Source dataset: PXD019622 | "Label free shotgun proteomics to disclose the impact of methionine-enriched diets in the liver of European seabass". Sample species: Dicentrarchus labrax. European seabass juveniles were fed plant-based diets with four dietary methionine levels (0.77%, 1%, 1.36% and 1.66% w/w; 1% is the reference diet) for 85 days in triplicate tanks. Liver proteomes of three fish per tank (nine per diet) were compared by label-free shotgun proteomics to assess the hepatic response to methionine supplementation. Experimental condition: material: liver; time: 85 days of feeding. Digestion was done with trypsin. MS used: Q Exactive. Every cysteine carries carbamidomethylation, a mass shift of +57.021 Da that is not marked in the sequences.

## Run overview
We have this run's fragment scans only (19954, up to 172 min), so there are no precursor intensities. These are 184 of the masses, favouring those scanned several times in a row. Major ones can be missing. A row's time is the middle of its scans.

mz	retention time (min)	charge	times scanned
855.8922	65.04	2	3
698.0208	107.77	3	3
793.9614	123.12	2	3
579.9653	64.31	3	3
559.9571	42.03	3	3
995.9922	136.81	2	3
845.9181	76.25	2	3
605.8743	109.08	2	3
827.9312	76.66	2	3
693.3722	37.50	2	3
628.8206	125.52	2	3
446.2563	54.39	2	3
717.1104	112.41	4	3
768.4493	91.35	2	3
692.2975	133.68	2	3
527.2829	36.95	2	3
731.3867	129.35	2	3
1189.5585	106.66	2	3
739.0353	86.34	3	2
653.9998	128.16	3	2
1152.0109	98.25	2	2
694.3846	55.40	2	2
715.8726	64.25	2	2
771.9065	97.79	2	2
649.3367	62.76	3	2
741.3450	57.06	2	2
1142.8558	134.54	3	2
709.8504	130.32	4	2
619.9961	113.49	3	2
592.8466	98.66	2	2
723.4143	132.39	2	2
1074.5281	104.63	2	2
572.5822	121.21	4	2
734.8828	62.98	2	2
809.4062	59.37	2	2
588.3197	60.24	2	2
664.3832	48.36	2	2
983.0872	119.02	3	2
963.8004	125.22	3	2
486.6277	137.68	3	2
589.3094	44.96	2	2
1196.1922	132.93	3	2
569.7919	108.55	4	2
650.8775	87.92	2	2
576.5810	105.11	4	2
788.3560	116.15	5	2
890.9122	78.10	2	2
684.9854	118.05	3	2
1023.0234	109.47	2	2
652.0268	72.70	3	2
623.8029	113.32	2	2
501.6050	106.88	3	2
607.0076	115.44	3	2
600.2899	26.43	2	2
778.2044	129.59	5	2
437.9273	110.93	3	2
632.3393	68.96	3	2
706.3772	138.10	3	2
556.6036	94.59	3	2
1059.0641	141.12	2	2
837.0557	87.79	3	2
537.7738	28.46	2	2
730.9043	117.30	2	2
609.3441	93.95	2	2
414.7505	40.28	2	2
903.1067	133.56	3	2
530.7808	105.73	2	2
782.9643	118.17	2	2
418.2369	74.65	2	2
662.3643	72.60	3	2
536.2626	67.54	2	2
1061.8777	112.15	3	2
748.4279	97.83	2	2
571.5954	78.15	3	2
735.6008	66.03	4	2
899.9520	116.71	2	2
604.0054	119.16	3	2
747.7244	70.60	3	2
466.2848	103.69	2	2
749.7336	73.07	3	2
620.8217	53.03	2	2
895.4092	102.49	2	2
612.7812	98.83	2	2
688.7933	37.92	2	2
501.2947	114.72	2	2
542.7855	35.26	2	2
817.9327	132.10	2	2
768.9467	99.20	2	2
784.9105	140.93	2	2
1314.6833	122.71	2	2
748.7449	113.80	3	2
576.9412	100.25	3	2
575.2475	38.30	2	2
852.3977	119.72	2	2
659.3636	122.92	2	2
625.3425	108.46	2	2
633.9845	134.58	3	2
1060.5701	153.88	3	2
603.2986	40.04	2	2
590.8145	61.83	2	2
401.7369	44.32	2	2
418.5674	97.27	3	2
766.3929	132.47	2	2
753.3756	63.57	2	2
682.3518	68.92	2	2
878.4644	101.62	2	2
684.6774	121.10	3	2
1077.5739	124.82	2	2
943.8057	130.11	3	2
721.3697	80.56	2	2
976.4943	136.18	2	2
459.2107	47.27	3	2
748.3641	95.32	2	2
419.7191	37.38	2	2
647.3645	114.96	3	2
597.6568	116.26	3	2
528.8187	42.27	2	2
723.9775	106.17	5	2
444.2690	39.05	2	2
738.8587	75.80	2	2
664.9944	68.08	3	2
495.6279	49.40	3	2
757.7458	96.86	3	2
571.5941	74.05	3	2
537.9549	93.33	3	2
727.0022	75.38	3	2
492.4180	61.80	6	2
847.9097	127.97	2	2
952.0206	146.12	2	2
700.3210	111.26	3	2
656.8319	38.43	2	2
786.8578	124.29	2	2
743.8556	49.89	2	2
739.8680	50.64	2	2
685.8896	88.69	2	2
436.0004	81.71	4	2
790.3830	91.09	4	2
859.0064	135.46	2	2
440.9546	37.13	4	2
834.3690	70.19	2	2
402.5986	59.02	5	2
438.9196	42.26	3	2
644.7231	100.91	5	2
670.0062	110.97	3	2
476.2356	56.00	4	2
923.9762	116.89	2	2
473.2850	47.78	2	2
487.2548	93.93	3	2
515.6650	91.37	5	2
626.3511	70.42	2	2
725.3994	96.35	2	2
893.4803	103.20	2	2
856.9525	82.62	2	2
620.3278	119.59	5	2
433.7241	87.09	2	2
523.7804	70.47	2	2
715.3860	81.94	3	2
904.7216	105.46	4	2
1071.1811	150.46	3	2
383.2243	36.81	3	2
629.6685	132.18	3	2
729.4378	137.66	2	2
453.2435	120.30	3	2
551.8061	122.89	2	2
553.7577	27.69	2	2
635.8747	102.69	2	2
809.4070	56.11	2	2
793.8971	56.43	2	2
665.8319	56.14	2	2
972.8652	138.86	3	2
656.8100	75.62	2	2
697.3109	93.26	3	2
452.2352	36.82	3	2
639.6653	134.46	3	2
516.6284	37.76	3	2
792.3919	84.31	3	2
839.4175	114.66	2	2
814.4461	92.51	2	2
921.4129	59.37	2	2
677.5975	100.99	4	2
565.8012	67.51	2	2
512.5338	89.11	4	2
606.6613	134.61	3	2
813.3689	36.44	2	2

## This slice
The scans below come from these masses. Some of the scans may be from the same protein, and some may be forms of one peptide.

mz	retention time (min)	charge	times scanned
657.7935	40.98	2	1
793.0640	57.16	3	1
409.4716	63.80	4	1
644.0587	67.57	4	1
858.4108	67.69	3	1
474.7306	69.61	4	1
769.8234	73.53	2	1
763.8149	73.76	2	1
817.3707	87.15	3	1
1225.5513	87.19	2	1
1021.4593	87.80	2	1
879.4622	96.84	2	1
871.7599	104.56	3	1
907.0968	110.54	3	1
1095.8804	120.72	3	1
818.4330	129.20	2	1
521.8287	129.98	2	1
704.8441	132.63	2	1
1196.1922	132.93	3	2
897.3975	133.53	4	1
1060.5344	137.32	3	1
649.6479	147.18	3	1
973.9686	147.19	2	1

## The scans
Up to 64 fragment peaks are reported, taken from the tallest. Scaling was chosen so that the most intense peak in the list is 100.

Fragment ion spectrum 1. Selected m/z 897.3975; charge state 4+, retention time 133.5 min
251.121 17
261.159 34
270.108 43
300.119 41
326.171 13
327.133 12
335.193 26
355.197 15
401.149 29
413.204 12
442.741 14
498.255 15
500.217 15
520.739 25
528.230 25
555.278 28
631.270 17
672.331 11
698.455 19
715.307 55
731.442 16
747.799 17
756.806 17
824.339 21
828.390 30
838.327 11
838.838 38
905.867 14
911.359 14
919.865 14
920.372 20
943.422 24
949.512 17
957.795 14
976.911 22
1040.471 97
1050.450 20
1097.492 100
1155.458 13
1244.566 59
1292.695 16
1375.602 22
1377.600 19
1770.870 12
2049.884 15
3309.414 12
Marked peaks:
- 261.159: b2
- 270.108: internal GPD
- 300.119: internal PSD
- 326.171: internal PDI
- 327.133: internal YY
- 335.193: y3
- 413.204: internal PSDL
- 498.255: y4
- 520.739: y9++
- 528.230: internal PSDLD
- 555.278: y5
- 715.307: y6
- 828.390: y7
- 943.422: y8
- 1040.471: y9
- 1097.492: y10
- 1244.566: y11
- 1375.602: y12
Plausible peptides:
  IFPSDLDQSNMHGDSQYYIMFGPDICGYSTK [fairly confident, 90%]

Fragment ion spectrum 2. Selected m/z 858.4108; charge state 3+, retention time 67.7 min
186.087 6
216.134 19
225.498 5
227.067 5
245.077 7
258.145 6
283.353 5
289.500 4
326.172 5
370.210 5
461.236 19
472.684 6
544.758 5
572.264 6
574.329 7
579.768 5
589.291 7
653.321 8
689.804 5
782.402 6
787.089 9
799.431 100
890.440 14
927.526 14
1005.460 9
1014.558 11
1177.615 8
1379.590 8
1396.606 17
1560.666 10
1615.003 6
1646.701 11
Marked peaks:
- 186.087: internal QG
- 216.134: internal SK
- 227.067: b2-H2O
- 245.077: b2
- 258.145: y2-H2O
- 461.236: y4
- 572.264: y5-NH3
- 589.291: y5
- 653.321: internal PLQGQE
- 689.804: b11-H2O++
- 782.402: y7-NH3
- 799.431: y7
- 890.440: b7
- 927.526: y8
- 1005.460: b8
- 1014.558: y9
- 1177.615: y10
- 1379.590: b11-NH3
- 1396.606: b11
- 1646.701: b13
Plausible peptides:
  EDFKDRVDEFDYSKPLQGQEK [fairly confident, 90%]

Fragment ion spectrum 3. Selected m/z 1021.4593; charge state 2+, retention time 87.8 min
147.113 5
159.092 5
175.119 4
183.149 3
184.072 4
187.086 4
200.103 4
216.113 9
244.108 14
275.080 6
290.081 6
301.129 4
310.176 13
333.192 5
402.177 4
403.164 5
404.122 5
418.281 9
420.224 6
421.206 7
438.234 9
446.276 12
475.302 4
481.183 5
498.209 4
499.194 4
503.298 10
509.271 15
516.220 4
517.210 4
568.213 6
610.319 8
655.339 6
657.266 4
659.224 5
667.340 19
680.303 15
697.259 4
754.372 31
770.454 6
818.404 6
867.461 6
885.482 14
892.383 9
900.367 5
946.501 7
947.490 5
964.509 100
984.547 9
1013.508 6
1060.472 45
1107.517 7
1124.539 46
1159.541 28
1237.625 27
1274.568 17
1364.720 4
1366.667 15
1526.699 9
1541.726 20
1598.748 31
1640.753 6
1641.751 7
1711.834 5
Marked peaks:
- 147.113: y1
- 159.092: immonium W
- 200.103: internal AQ
- 216.113: a2
- 244.108: b2
- 275.080: internal NC
- 290.081: internal CE
- 301.129: b3
- 310.176: y2
- 402.177: b4
- 403.164: internal CEL
- 404.122: internal NCE
- 420.224: y3-H2O
- 421.206: y3-NH3
- 438.234: y3
- 498.209: b5-H2O
- 499.194: b5-NH3
- 509.271: y4
- 516.220: b5
- 517.210: internal NCEL
- 610.319: y5
- 659.224: b6-NH3
- 667.340: y6
- 754.372: y7
- 867.461: y8
- 900.367: b8-H2O
- 946.501: y9-H2O
- 947.490: y9-NH3
- 964.509: y9
- 1107.517: y10-NH3
- 1124.539: y10
- 1237.625: y11
- 1366.667: y12
- 1526.699: y13
- 1640.753: y14
- 1641.751: y14 M+1
Plausible peptides:
  GWGTNCELCPLSGTAQYK [confident, 99%]

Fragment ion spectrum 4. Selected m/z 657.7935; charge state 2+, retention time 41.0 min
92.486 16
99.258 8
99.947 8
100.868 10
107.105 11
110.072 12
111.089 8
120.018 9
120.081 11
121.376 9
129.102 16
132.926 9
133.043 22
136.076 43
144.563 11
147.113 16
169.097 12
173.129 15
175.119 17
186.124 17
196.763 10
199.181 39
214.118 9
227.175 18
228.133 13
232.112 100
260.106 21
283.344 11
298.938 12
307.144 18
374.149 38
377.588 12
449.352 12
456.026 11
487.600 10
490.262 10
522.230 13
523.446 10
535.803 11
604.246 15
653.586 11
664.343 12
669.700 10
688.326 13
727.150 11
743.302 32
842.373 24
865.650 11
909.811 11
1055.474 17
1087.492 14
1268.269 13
Marked peaks:
- 129.102: y1-H2O
- 133.043: a1
- 136.076: immonium Y
- 147.113: y1
- 232.112: a2
- 260.106: b2
- 307.144: y2
- 374.149: b3
- 743.302: y6
- 842.373: y7
- 1055.474: y9
Plausible peptides:
  CVNVVGSYECK [confident, 99%]

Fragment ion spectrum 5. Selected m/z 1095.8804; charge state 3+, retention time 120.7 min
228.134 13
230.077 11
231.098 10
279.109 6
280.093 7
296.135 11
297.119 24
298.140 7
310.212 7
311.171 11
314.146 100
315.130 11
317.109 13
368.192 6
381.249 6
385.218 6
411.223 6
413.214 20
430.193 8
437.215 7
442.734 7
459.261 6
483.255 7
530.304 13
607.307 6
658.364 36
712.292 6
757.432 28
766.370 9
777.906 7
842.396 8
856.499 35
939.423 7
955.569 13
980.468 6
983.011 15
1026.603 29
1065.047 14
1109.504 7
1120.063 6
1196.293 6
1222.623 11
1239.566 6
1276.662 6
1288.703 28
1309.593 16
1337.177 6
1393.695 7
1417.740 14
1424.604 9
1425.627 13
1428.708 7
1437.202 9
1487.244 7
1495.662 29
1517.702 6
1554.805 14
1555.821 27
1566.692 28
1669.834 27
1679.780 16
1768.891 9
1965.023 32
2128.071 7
Marked peaks:
- 228.134: internal QV
- 230.077: internal ND
- 296.135: b3-H2O
- 297.119: b3-NH3
- 314.146: b3
- 317.109: internal SND
- 385.218: a4
- 411.223: internal PVVD
- 413.214: b4
- 430.193: internal SNDI
- 459.261: internal YPVV
- 530.304: y6
- 658.364: y8
- 712.292: b7-NH3
- 757.432: y9
- 777.906: y16++
- 842.396: b8
- 856.499: y10
- 955.569: y11
- 983.011: y20++
- 1026.603: y12
- 1120.063: y22-NH3++
- 1222.623: y24++
- 1288.703: y14
- 1393.695: y27++
- 1417.740: y15
- 1428.708: y28-NH3++
- 1437.202: y28++
- 1554.805: y16
- 1669.834: y17
- 1768.891: y18
- 1965.023: y20
- 2128.071: y21
Plausible peptides:
  NAQVSNDISTQYPVVDHEFDAVVVGAGGAGLR [confident, 99%]

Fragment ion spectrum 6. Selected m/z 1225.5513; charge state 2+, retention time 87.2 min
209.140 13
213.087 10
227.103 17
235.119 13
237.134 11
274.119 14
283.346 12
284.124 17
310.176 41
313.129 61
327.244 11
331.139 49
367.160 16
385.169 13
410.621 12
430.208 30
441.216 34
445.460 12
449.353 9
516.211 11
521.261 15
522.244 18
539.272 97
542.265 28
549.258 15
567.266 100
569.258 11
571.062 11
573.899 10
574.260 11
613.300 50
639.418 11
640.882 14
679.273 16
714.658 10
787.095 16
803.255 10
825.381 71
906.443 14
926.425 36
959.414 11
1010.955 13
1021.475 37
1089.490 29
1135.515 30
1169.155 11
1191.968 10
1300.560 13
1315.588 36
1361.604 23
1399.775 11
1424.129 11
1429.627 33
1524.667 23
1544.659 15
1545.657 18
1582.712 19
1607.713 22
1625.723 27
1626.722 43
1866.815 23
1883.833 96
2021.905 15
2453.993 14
Marked peaks:
- 209.140: internal VH-CO
- 213.087: internal PD
- 227.103: internal PE
- 235.119: internal HP
- 237.134: internal VH
- 274.119: internal SW
- 284.124: internal PDA
- 310.176: y2
- 313.129: b3-H2O
- 331.139: b3
- 385.169: internal TPDA
- 430.208: b4
- 441.216: y3
- 516.211: internal PDATM
- 539.272: a5
- 542.265: y4
- 549.258: b5-H2O
- 567.266: b5
- 569.258: internal PEIDN
- 613.300: y5
- 679.273: internal PDATMY
- 825.381: y7
- 906.443: b8
- 926.425: y8
- 1010.955: y17++
- 1021.475: b9
- 1089.490: y9
- 1135.515: b10
- 1315.588: y11
- 1361.604: b12
- 1429.627: y12
- 1524.667: b13
- 1544.659: y13
- 1545.657: y13 M+1
- 1607.713: b14-H2O
- 1625.723: b14
- 1626.722: b14 M+1
- 1866.815: y16-NH3
- 1883.833: y16
Plausible peptides:
  GSWVHPEIDNPEYTPDATMYK [confident, 99%]

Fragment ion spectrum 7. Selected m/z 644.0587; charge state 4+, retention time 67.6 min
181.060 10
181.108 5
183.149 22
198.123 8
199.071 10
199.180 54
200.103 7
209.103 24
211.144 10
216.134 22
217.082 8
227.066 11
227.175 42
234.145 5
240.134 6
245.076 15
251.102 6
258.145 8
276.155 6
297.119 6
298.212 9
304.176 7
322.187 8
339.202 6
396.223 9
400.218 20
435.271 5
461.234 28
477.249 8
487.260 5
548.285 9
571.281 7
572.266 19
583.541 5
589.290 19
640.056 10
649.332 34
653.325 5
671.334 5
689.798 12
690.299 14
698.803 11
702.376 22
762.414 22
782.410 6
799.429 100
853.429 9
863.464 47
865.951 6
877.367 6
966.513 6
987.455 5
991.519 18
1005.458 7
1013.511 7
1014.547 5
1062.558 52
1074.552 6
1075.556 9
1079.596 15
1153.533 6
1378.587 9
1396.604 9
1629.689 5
Same neutral mass as scan 2, in a different charge state and at about the same time. Shared peaks include scan 2's b2, b8, b11, y4, y5, y7 and y9.
Marked peaks:
- 217.082: a2
- 227.066: b2-H2O
- 245.076: b2
- 258.145: y2-H2O
- 276.155: y2
- 339.202: internal PLQ
- 396.223: internal PLQG
- 400.218: y7++
- 461.234: y4
- 571.281: y5-H2O
- 572.266: y5-NH3
- 589.290: y5
- 653.325: internal PLQGQE
- 689.798: b11-H2O++
- 690.299: b11-H2O++ M+1
- 698.803: b11++
- 702.376: y6
- 782.410: y7-NH3
- 799.429: y7
- 987.455: b8-H2O
- 1005.458: b8
- 1014.547: y9
- 1378.587: b11-H2O
- 1396.604: b11
Plausible peptides:
  EDFKDRVDEFDYSKPLQGQEK [fairly confident, 90%]

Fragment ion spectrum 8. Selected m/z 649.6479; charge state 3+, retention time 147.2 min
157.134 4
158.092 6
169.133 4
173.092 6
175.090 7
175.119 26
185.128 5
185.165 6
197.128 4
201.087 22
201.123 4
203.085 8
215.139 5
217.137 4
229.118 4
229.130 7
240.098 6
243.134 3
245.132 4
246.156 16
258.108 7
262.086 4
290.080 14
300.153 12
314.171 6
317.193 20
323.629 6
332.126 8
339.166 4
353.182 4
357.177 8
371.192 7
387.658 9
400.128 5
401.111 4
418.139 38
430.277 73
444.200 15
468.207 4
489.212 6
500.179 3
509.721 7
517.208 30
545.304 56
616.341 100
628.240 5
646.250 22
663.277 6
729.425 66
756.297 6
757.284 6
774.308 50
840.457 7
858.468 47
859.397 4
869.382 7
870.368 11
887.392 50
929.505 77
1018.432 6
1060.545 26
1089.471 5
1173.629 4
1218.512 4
Marked peaks:
- 157.134: internal LA-CO
- 158.092: y1-NH3
- 173.092: internal AE-CO
- 175.090: internal MA-CO
- 175.119: y1
- 185.128: internal LA
- 201.087: internal AE
- 201.123: internal VE-CO
- 203.085: internal MA
- 215.139: internal EL-CO
- 217.137: internal LM-CO
- 229.118: internal VE
- 229.130: y2-NH3
- 240.098: internal EQ-H2O
- 243.134: internal EL
- 245.132: internal LM
- 246.156: y2
- 258.108: internal EQ
- 262.086: a2
- 290.080: b2
- 300.153: internal LAD
- 314.171: internal AEL
- 317.193: y3
- 332.126: internal MAE
- 339.166: internal EQV-H2O
- 353.182: internal EQL-H2O
- 357.177: internal EQV
- 371.192: internal EQL
- 400.128: b3-H2O
- 401.111: b3-NH3
- 418.139: b3
- 430.277: y4
- 489.212: a4
- 500.179: b4-NH3
- 517.208: b4
- 545.304: y5
- 616.341: y6
- 628.240: b5-H2O
- 646.250: b5
- 729.425: y7
- 756.297: b6-H2O
- 757.284: b6-NH3
- 774.308: b6
- 840.457: y8-H2O
- 858.468: y8
- 859.397: a7
- 869.382: b7-H2O
- 870.368: b7-NH3
- 887.392: b7
- 929.505: y9
- 1018.432: b8
- 1060.545: y10
- 1089.471: b9
- 1173.629: y11
- 1218.512: b10
Plausible peptides:
  CEQVEQLMAELADLAAR [confident, 99%]

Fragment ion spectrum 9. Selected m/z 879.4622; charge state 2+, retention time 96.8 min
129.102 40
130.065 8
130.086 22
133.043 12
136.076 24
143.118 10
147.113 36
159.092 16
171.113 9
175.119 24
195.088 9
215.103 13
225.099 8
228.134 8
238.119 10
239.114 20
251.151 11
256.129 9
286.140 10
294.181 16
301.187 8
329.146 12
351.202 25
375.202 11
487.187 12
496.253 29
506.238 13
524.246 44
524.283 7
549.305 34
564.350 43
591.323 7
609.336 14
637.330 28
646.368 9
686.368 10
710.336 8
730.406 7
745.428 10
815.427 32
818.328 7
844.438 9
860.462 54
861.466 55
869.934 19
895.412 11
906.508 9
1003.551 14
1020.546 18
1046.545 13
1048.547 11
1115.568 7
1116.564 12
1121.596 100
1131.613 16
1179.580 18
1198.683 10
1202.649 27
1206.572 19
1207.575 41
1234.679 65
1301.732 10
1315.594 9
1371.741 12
Marked peaks:
- 136.076: immonium Y
- 143.118: a2
- 171.113: b2
- 175.119: y1
- 286.140: b3
- 496.253: a5
- 506.238: b5-H2O
- 524.246: b5
- 564.350: y4
- 609.336: y10-NH3++
- 637.330: b6
- 686.368: y11++
- 906.508: y7
- 1020.546: y8
- 1121.596: y9
- 1234.679: y10
- 1371.741: y11
Plausible peptides:
  GLDTHITNNLDYIIR [confident, 99%]
Looks chimeric with: RTIQFVDWCPTGFK (2+, m/z 877.94): y1 147.113, y2 294.181, y3 351.202, y5 549.305, b5 646.368, b7 860.462, y7 895.412, b8 1046.545, b9 1206.572

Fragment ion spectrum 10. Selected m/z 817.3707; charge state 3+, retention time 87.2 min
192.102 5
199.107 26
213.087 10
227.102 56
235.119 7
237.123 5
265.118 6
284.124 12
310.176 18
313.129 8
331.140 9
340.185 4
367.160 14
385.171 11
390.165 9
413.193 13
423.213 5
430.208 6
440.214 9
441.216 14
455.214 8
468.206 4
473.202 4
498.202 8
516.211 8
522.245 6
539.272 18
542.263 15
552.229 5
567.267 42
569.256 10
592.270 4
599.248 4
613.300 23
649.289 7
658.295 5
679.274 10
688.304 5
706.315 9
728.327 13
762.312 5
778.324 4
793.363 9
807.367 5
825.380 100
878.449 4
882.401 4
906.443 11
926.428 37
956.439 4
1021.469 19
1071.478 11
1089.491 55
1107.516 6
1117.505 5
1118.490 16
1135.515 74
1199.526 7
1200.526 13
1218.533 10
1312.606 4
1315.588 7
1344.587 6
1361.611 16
The same neutral mass as scan 6, at another charge and at about the same time. Recurring here: scan 6's y2, y3, y4, y5, y7, y8, y9 and y11.
Marked peaks:
- 199.107: internal TP
- 213.087: internal PD
- 227.102: internal PE
- 235.119: internal HP
- 237.123: internal YT-CO
- 265.118: internal YT
- 284.124: internal PDA
- 310.176: y2
- 313.129: b3-H2O
- 331.140: b3
- 340.185: internal PEI
- 385.171: internal TPDA
- 390.165: internal PEY
- 413.193: y7++
- 423.213: internal WVH
- 430.208: b4
- 440.214: internal IDNP
- 441.216: y3
- 455.214: internal PEID
- 516.211: internal PDATM
- 539.272: a5
- 542.263: y4
- 567.267: b5
- 569.256: internal PEIDN
- 613.300: y5
- 649.289: y11-H2O++
- 658.295: y11++
- 679.274: internal PDATMY
- 706.315: y12-H2O++
- 728.327: y6
- 793.363: b7
- 807.367: y7-H2O
- 825.380: y7
- 878.449: a8
- 906.443: b8
- 926.428: y8
- 1021.469: b9
- 1071.478: y9-H2O
- 1089.491: y9
- 1107.516: a10
- 1117.505: b10-H2O
- 1118.490: b10-NH3
- 1135.515: b10
- 1200.526: y10-H2O
- 1218.533: y10
- 1315.588: y11
- 1344.587: b12-NH3
- 1361.611: b12
Plausible peptides:
  GSWVHPEIDNPEYTPDATMYK [confident, 99%]

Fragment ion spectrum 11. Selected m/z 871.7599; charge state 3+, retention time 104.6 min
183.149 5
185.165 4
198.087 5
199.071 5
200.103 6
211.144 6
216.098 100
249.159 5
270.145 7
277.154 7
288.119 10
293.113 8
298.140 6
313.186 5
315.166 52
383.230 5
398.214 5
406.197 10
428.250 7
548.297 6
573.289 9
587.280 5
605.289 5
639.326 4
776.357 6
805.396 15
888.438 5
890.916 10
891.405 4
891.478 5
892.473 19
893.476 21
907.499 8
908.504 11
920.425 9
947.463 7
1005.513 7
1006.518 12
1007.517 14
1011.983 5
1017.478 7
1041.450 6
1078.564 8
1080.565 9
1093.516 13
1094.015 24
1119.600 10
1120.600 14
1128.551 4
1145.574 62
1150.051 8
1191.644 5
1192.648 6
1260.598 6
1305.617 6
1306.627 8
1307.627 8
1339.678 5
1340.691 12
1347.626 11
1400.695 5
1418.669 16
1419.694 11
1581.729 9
Marked peaks:
- 198.087: b2-H2O
- 199.071: b2-NH3
- 200.103: internal AQ
- 216.098: b2
- 249.159: internal LY-CO
- 277.154: internal LY
- 293.113: internal YE
- 298.140: b3-NH3
- 313.186: internal LAQ
- 315.166: b3
- 406.197: internal LYE
- 428.250: b4
- 548.297: y4
- 573.289: y9++
- 805.396: y6
- 890.916: y15++
- 920.425: y7
- 947.463: y16++
- 1011.983: y17++
- 1093.516: y18++
- 1094.015: y18++ M+1
- 1128.551: y9-NH3
- 1145.574: y9
- 1150.051: y19++
- 1260.598: y10
- 1347.626: y11
- 1418.669: y12
- 1581.729: y13
Plausible peptides:
  TNVLYELAQYASDPKDQENMRK [confident, 99%]

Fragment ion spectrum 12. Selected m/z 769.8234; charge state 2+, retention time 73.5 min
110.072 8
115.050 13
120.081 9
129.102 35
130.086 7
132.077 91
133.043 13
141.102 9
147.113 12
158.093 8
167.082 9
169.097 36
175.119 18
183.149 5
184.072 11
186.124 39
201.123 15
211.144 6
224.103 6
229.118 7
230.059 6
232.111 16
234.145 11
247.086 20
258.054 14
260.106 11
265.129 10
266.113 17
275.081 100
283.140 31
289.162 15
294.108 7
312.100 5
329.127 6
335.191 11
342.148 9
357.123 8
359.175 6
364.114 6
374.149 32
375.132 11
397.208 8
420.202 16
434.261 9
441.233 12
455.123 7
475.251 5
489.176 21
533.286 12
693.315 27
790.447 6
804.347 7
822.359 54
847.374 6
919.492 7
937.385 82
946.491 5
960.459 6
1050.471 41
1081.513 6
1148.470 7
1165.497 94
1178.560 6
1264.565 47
Marked peaks:
- 133.043: immonium C(cam)
- 158.093: y1-NH3
- 175.119: y1
- 201.123: internal DI-CO
- 229.118: internal DI
- 247.086: a2
- 258.054: b2-NH3
- 275.081: b2
- 289.162: y2
- 357.123: b3-NH3
- 374.149: b3
- 375.132: internal CVD
- 420.202: y3
- 489.176: b4
- 533.286: y4
- 693.315: y5
- 804.347: y6-H2O
- 822.359: y6
- 937.385: y7
- 1050.471: y8
- 1148.470: y9-NH3
- 1165.497: y9
- 1264.565: y10
Plausible peptides:
  NCVDIDECLMNR [confident, 99%]
Looks chimeric with: QMVAFIDQEAQEK (2+, m/z 768.87): y1 147.113, b2 260.106, b3 359.175, y4 475.251, y7 847.374, y8 960.459

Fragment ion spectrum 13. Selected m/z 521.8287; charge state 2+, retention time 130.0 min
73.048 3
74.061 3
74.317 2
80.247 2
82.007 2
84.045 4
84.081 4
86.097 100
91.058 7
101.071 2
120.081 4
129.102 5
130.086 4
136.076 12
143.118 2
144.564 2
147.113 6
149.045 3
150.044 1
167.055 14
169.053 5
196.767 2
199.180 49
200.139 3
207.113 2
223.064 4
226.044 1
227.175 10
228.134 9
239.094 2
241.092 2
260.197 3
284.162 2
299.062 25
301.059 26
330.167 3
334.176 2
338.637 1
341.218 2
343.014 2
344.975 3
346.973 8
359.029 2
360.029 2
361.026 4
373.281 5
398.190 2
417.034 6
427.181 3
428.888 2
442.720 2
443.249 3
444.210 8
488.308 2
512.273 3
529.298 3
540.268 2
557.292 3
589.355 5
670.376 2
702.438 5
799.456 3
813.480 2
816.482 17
Marked peaks:
- 74.061: immonium T
- 84.081: immonium K-NH3
- 86.097: immonium L/I
- 129.102: y1-H2O
- 130.086: y1-NH3
- 147.113: y1
- 199.180: a2
- 200.139: internal IN-CO
- 227.175: b2
- 228.134: internal IN
- 260.197: y2
- 330.167: internal LTD
- 341.218: b3
- 373.281: y3
- 443.249: internal LTDL
- 444.210: internal NLTD
- 488.308: y4
- 589.355: y5
- 670.376: b6
- 702.438: y6
- 799.456: y7-NH3
- 816.482: y7
Plausible peptides:
  LINLTDLLK [tentative, 50%]
  LINLTDILK [tentative, 50%]
Mass alone cannot separate the I and L versions.

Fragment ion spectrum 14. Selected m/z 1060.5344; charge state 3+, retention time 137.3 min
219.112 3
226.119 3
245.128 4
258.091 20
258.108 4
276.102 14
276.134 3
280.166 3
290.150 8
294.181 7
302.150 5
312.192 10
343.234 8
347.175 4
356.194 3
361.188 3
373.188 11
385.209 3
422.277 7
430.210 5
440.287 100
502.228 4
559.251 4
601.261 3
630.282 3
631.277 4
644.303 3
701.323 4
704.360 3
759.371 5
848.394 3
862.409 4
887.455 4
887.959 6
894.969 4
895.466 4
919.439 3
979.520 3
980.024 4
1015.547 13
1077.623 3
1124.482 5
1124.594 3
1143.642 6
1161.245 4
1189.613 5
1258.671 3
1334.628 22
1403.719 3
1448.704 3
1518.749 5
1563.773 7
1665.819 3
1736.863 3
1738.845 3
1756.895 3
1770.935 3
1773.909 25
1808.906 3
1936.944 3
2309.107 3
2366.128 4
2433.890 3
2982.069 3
Marked peaks:
- 219.112: internal AF
- 245.128: internal PF
- 258.091: b3-H2O
- 258.108: internal QE
- 276.102: b3
- 276.134: internal FQ
- 290.150: internal AAF
- 294.181: internal PPV
- 302.150: internal GPF
- 343.234: y3
- 361.188: internal AAFA
- 373.188: internal PFQ
- 385.209: internal PISS
- 422.277: y4-H2O
- 430.210: internal GPFQ
- 440.287: y4
- 502.228: internal PFQE
- 631.277: internal PISSMD
- 644.303: internal PFQEAA
- 887.455: y16++
- 887.959: y16++ M+1
- 979.520: y18++
- 980.024: y18++ M+1
- 1015.547: y9
- 1143.642: y10
- 1258.671: y11
- 1563.773: y14
- 1756.895: y16-NH3
- 1773.909: y16
Plausible peptides:
  GSMVGPFQEAAFALPISSMDKPVYTDPPVK [fairly confident, 90%]

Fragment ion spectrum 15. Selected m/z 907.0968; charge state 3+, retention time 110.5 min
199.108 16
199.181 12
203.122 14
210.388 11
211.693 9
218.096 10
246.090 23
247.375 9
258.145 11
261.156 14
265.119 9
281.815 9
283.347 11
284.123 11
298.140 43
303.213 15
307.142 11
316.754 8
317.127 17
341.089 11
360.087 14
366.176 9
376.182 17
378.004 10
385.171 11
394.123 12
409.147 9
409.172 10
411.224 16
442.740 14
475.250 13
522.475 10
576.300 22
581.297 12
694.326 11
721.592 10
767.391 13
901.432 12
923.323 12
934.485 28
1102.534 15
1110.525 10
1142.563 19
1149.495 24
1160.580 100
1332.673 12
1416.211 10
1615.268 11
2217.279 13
Marked peaks:
- 199.181: a2
- 261.156: y2
- 284.123: internal PEG
- 298.140: internal EPA
- 376.182: y3
- 385.171: internal PEGT
- 394.123: internal DDY
- 411.224: internal PAEL
- 475.250: y4
- 576.300: y5
- 901.432: parent-NH3+++
- 934.485: y9
- 1142.563: y11-H2O
- 1149.495: b10
- 1160.580: y11
Plausible peptides:
  LIDDYGVDEEPAELPEGTSLTVDNK [fairly confident, 90%]

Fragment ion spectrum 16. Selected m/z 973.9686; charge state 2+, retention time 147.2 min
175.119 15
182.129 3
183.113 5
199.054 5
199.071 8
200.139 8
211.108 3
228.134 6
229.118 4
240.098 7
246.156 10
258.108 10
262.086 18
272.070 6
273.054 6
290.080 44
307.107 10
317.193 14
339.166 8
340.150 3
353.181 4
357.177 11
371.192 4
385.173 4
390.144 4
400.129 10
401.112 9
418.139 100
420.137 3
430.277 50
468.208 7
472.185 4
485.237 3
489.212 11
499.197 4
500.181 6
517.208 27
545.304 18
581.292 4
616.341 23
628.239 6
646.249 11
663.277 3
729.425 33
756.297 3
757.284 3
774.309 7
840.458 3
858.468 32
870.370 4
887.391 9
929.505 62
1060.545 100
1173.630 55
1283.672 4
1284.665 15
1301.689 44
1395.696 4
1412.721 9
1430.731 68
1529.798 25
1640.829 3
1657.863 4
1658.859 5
Same neutral mass as scan 8, in a different charge state and at about the same time. Recurring here: that scan's y4, y5, y6, y7, y8, y9, y10 and y11.
Marked peaks:
- 175.119: y1
- 200.139: internal QV-CO
- 211.108: internal VE-H2O
- 228.134: internal QV
- 229.118: internal VE
- 240.098: internal EQ-H2O
- 246.156: y2
- 258.108: internal EQ
- 262.086: a2
- 272.070: b2-H2O
- 290.080: b2
- 317.193: y3
- 339.166: internal EQV-H2O
- 353.181: internal EQL-H2O
- 357.177: internal EQV
- 371.192: internal EQL
- 390.144: a3
- 400.129: b3-H2O
- 401.112: b3-NH3
- 418.139: b3
- 430.277: y4
- 485.237: internal QVEQ
- 489.212: a4
- 499.197: b4-H2O
- 500.181: b4-NH3
- 517.208: b4
- 545.304: y5
- 616.341: y6
- 628.239: b5-H2O
- 646.249: b5
- 729.425: y7
- 756.297: b6-H2O
- 757.284: b6-NH3
- 774.309: b6
- 840.458: y8-H2O
- 858.468: y8
- 870.370: b7-NH3
- 887.391: b7
- 929.505: y9
- 1060.545: y10
- 1173.630: y11
- 1283.672: y12-H2O
- 1284.665: y12-NH3
- 1301.689: y12
- 1412.721: y13-H2O
- 1430.731: y13
- 1529.798: y14
- 1640.829: y15-NH3
- 1657.863: y15
- 1658.859: y15 M+1
Plausible peptides:
  CEQVEQLMAELADLAAR [confident, 99%]

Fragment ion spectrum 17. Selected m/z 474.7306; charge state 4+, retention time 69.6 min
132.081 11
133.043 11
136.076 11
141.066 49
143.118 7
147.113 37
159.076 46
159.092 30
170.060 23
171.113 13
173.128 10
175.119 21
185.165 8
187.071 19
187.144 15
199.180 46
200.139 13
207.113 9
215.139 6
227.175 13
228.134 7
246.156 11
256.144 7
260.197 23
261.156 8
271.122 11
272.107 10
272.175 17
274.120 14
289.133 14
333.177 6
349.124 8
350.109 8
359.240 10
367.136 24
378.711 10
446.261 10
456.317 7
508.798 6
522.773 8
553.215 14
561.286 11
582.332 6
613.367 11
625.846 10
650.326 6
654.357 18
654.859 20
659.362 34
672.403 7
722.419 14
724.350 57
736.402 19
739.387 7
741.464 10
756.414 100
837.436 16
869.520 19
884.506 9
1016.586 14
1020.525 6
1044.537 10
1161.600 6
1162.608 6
Marked peaks:
- 133.043: immonium C(cam)
- 159.076: a2
- 159.092: immonium W
- 175.119: y1
- 187.071: b2
- 246.156: y2
- 359.240: y3
- 367.136: internal DNH
- 378.711: y6++
- 522.773: y8++
- 553.215: internal DNHW
- 659.362: y5
- 739.387: y6-NH3
- 756.414: y6
- 884.506: y7
- 1044.537: y8
Plausible peptides:
  GEDNHWICKPWNLAR [confident, 99%]

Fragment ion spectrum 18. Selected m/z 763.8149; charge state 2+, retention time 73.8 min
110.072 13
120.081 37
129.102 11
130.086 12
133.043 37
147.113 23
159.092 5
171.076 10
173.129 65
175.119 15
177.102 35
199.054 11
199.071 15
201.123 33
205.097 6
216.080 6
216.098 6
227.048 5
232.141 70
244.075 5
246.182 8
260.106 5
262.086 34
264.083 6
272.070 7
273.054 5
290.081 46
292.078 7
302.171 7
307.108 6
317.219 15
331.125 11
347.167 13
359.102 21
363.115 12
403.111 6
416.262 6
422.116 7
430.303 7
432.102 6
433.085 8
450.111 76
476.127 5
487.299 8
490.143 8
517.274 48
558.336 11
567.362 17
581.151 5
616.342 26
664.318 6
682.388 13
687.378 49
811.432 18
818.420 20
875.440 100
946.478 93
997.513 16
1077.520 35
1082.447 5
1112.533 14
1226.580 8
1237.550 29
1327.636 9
Marked peaks:
- 133.043: a1
- 175.119: y1
- 232.141: y2
- 260.106: internal MAG
- 262.086: a2
- 264.083: internal CM-CO
- 272.070: b2-H2O
- 290.081: b2
- 292.078: internal CM
- 347.167: y3
- 363.115: internal CMA
- 422.116: a3
- 432.102: b3-H2O
- 450.111: b3
- 517.274: y5
- 581.151: b4
- 616.342: y6
- 687.378: y7
- 818.420: y8
- 875.440: y9
- 946.478: y10
- 1077.520: y11
- 1237.550: y12
Plausible peptides:
  CECMAGMAVGLDGR [confident, 99%]
Looks chimeric with: SLTNDWEDHLAVK (2+, m/z 764.38): y1 147.113, b2 201.123, y2 246.182, b3 302.171, y3 317.219, y4 430.303, y5 567.362, y6 682.388, y7 811.432, y8 997.513, y9 1112.533, y10 1226.580, y11 1327.636

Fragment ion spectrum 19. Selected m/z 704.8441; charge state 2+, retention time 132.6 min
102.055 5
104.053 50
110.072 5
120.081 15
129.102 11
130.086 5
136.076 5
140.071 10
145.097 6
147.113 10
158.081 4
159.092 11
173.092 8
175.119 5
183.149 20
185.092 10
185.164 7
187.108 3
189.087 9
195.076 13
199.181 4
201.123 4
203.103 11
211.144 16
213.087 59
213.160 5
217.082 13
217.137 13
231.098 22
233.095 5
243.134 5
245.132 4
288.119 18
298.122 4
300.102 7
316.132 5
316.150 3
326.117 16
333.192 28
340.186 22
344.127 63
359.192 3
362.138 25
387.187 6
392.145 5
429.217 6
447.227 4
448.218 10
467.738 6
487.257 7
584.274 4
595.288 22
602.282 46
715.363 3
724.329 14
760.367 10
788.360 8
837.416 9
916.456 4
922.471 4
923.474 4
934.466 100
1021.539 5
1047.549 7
Marked peaks:
- 102.055: a1
- 104.053: immonium M
- 120.081: immonium F
- 129.102: y1-H2O
- 130.086: y1-NH3
- 147.113: y1
- 159.092: immonium W
- 183.149: internal IP-CO
- 203.103: a2
- 211.144: internal IP
- 213.087: b2-H2O
- 217.137: internal MI-CO
- 231.098: b2
- 233.095: internal TM
- 243.134: internal LE
- 245.132: internal MI
- 333.192: y2
- 340.186: internal PLE
- 344.127: b3-H2O
- 362.138: b3
- 392.145: internal EFD
- 448.218: y3
- 467.738: y7++
- 487.257: internal PLEF
- 595.288: y4
- 602.282: internal PLEFD
- 724.329: y5
- 788.360: internal PLEFDW
- 837.416: y6
- 916.456: y7-H2O
- 934.466: y7
- 1047.549: y8
Plausible peptides:
  ETMIPLEFDWK [confident, 99%]

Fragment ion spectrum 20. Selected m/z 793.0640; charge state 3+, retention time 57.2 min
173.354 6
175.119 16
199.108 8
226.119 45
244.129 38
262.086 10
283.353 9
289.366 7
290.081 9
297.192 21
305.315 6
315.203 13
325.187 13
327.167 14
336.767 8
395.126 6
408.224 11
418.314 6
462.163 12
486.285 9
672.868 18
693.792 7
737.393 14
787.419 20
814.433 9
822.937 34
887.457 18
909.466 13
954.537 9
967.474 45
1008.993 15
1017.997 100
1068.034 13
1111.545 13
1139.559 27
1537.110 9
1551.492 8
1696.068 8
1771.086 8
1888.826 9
Marked peaks:
- 175.119: y1
- 199.108: internal TP
- 226.119: b3-H2O
- 244.129: b3
- 262.086: internal TC
- 290.081: internal CE
- 325.187: b4-H2O
- 327.167: internal QTP
- 462.163: internal TCEA
- 486.285: y8++
- 672.868: y12++
- 787.419: y14++
- 822.937: y15++
- 887.457: y16++
- 954.537: y8-NH3
- 967.474: y17++
- 1008.993: y18-H2O++
- 1017.997: y18++
- 1139.559: y21++
Plausible peptides:
  VGSVTCEATQGSQTPLSETLRR [fairly confident, 90%]

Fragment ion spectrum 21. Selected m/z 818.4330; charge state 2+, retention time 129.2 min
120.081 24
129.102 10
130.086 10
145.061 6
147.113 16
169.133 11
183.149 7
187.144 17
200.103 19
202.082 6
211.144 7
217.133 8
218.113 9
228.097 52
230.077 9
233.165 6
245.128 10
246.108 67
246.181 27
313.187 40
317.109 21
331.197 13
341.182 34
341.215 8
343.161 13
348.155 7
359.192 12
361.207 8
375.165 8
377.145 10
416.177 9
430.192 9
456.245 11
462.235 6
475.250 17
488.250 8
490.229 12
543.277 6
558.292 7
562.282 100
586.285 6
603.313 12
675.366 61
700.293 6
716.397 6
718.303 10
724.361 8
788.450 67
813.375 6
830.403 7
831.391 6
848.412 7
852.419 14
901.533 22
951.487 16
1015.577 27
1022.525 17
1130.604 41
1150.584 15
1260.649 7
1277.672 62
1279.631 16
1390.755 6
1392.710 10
Marked peaks:
- 120.081: immonium F
- 129.102: y1-H2O
- 130.086: y1-NH3
- 145.061: b2
- 147.113: y1
- 202.082: internal SN
- 218.113: a3
- 228.097: b3-H2O
- 230.077: internal DN
- 246.108: b3
- 246.181: y2
- 317.109: internal SND
- 331.197: a4
- 341.182: b4-H2O
- 341.215: internal NLL
- 343.161: internal DNL
- 359.192: b4
- 361.207: y3
- 377.145: internal FDN
- 416.177: internal SNDV
- 430.192: internal ISND
- 456.245: internal DNLL
- 475.250: y4
- 488.250: b5-H2O
- 490.229: internal IFDN
- 562.282: y5
- 675.366: y6
- 718.303: b7-NH3
- 788.450: y7
- 830.403: b8-H2O
- 831.391: b8-NH3
- 848.412: b8
- 901.533: y8
- 1015.577: y9
- 1130.604: y10
- 1260.649: y11-NH3
- 1277.672: y11
- 1390.755: y12
Plausible peptides:
  SGTIFDNLLISNDVK [confident, 99%]
Looks chimeric with: FPLEQAVQAFETTR (2+, m/z 818.92): b2 245.128, y6 724.361, y7 852.419, y8 951.487, y9 1022.525, y10 1150.584, y11 1279.631, y12 1392.710

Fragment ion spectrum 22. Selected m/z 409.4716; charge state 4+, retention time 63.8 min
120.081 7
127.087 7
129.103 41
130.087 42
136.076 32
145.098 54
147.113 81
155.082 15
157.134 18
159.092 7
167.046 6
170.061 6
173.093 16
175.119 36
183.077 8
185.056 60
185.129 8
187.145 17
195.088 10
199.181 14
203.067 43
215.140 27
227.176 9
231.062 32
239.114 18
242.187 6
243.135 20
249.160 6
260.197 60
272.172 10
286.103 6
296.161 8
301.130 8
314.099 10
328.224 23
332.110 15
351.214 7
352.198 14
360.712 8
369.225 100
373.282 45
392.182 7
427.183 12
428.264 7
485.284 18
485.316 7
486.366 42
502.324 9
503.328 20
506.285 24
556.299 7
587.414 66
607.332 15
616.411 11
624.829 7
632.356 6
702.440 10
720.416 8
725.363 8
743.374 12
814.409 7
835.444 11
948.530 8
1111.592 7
Marked peaks:
- 136.076: immonium Y
- 145.098: a2
- 155.082: b2-H2O
- 173.093: b2
- 175.119: y1
- 272.172: y2
- 351.214: y3-H2O
- 352.198: y3-NH3
- 360.712: y6++
- 369.225: y3
- 392.182: internal YLD
- 506.285: y4
- 556.299: y9++
- 607.332: y5
- 624.829: y10++
- 720.416: y6
- 835.444: y7
- 948.530: y8
- 1111.592: y9
Plausible peptides:
  TALTHYLDITHPPR [confident, 99%]
Looks chimeric with: DDTLLLK (2+, m/z 409.24): y1 147.113, b2 231.062, y2 260.197, b3 332.110, y3 373.282, y4 486.366, y5 587.414, y6 702.440

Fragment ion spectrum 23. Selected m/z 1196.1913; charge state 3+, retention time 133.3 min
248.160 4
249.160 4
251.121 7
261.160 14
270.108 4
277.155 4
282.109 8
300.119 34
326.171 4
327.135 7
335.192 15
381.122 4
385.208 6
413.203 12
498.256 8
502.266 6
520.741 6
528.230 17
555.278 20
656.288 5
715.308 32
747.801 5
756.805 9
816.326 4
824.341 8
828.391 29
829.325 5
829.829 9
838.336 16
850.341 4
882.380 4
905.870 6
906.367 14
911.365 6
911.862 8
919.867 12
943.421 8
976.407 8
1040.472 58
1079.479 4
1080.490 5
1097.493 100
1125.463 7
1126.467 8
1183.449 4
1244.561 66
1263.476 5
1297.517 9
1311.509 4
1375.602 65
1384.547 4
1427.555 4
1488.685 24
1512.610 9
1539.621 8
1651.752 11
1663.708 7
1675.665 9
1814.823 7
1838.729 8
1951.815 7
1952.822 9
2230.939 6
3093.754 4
The same neutral mass as scan 1, at another charge and at about the same time. The peaks in common include scan 1's y6, y7, y8, y9, y9++, y10, y11 and y12.
Marked peaks:
- 248.160: y2
- 249.160: internal YI-CO
- 261.160: b2
- 270.108: internal GPD
- 277.155: internal YI
- 282.109: internal PSD-H2O
- 300.119: internal PSD
- 326.171: internal PDI
- 327.135: internal YY
- 335.192: y3
- 381.122: internal CGY
- 413.203: internal PSDL
- 498.256: y4
- 520.741: y9++
- 528.230: internal PSDLD
- 555.278: y5
- 656.288: internal PSDLDQ
- 715.308: y6
- 828.391: y7
- 943.421: y8
- 1040.472: y9
- 1079.479: y10-H2O
- 1080.490: y10-H2O M+1
- 1097.493: y10
- 1244.561: y11
- 1375.602: y12
- 1488.685: y13
- 1651.752: y14
- 1663.708: y29++
- 1814.823: y15
Plausible peptides:
  IFPSDLDQSNMHGDSQYYIMFGPDICGYSTK [confident, 99%]

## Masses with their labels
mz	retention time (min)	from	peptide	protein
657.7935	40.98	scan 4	CVNVVGSYECK	fbn1
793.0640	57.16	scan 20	VGSVTCEATQGSQTPLSETLRR	Ig-like domain-containing protein (A0A8P4GNZ3)
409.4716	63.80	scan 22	TALTHYLDITHPPR	POR
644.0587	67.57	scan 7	EDFKDRVDEFDYSKPLQGQEK	Succinate dehydrogenase [ubiquinone] flavoprotein subunit, mitochondrial (A0A8C4GFF4)
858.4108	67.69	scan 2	EDFKDRVDEFDYSKPLQGQEK	Succinate dehydrogenase [ubiquinone] flavoprotein subunit, mitochondrial (A0A8C4GFF4)
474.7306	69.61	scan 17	GEDNHWICKPWNLAR	ttll12
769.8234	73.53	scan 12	NCVDIDECLMNR	fbn1
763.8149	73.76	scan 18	CECMAGMAVGLDGR	fbn1
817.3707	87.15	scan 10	GSWVHPEIDNPEYTPDATMYK	CALR
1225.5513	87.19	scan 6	GSWVHPEIDNPEYTPDATMYK	CALR
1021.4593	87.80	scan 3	GWGTNCELCPLSGTAQYK	fbn1
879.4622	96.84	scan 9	GLDTHITNNLDYIIR	ttll12
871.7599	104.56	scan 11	TNVLYELAQYASDPKDQENMRK	POR
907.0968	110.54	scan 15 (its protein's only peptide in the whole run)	LIDDYGVDEEPAELPEGTSLTVDNK	purab (rests on one peptide)
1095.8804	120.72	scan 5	NAQVSNDISTQYPVVDHEFDAVVVGAGGAGLR	Succinate dehydrogenase [ubiquinone] flavoprotein subunit, mitochondrial (A0A8C4GFF4)
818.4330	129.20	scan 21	SGTIFDNLLISNDVK	CALR
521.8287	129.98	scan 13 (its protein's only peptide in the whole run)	LINLTDLLK (I or L uncertain)	Phosphatidylinositol 4,5-bisphosphate 3-kinase catalytic subunit alpha isoform (A0A8P4KPG5) (rests on one peptide)
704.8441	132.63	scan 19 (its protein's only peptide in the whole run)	ETMIPLEFDWK	unspecific monooxygenase (A0A8C4EJG5) (rests on one peptide)
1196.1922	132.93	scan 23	IFPSDLDQSNMHGDSQYYIMFGPDICGYSTK	CALR
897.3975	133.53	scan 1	IFPSDLDQSNMHGDSQYYIMFGPDICGYSTK	CALR
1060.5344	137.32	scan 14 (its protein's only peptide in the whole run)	GSMVGPFQEAAFALPISSMDKPVYTDPPVK	pin4 (rests on one peptide)
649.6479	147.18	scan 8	CEQVEQLMAELADLAAR	Vinculin (A0A8P4KPX5)
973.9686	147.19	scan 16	CEQVEQLMAELADLAAR	Vinculin (A0A8P4KPX5)

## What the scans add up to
- Scans 1, 6, 10, 21 and 23: 3 peptides of Calreticulin (CALR, M9QRZ6). These scans cover residues 113-143, 288-308 and 324-338 of its 426 residues.
- Scans 2, 5 and 7: 2 peptides of Succinate dehydrogenase [ubiquinone] flavoprotein subunit, mitochondrial (A0A8C4GFF4). These scans cover residues 117-148 and 668-688 of its 737 residues.
- Scans 3, 4, 12 and 18: 4 peptides of Fibrillin-1 (fbn1, A0A8P4KN02). These scans cover residues 675-688, 800-811, 2260-2270 and 2409-2426 of its 2914 residues.
- Scans 9 and 17: 2 peptides of Tubulin tyrosine ligase-like family, member 12 (ttll12, A0A8C4GVU2). These scans cover residues 400-429 of its 633 residues.
- Scans 11 and 22: 2 peptides of NADPH--cytochrome P450 reductase (POR, A0A8C4E776). These scans cover residues 373-408 of its 681 residues.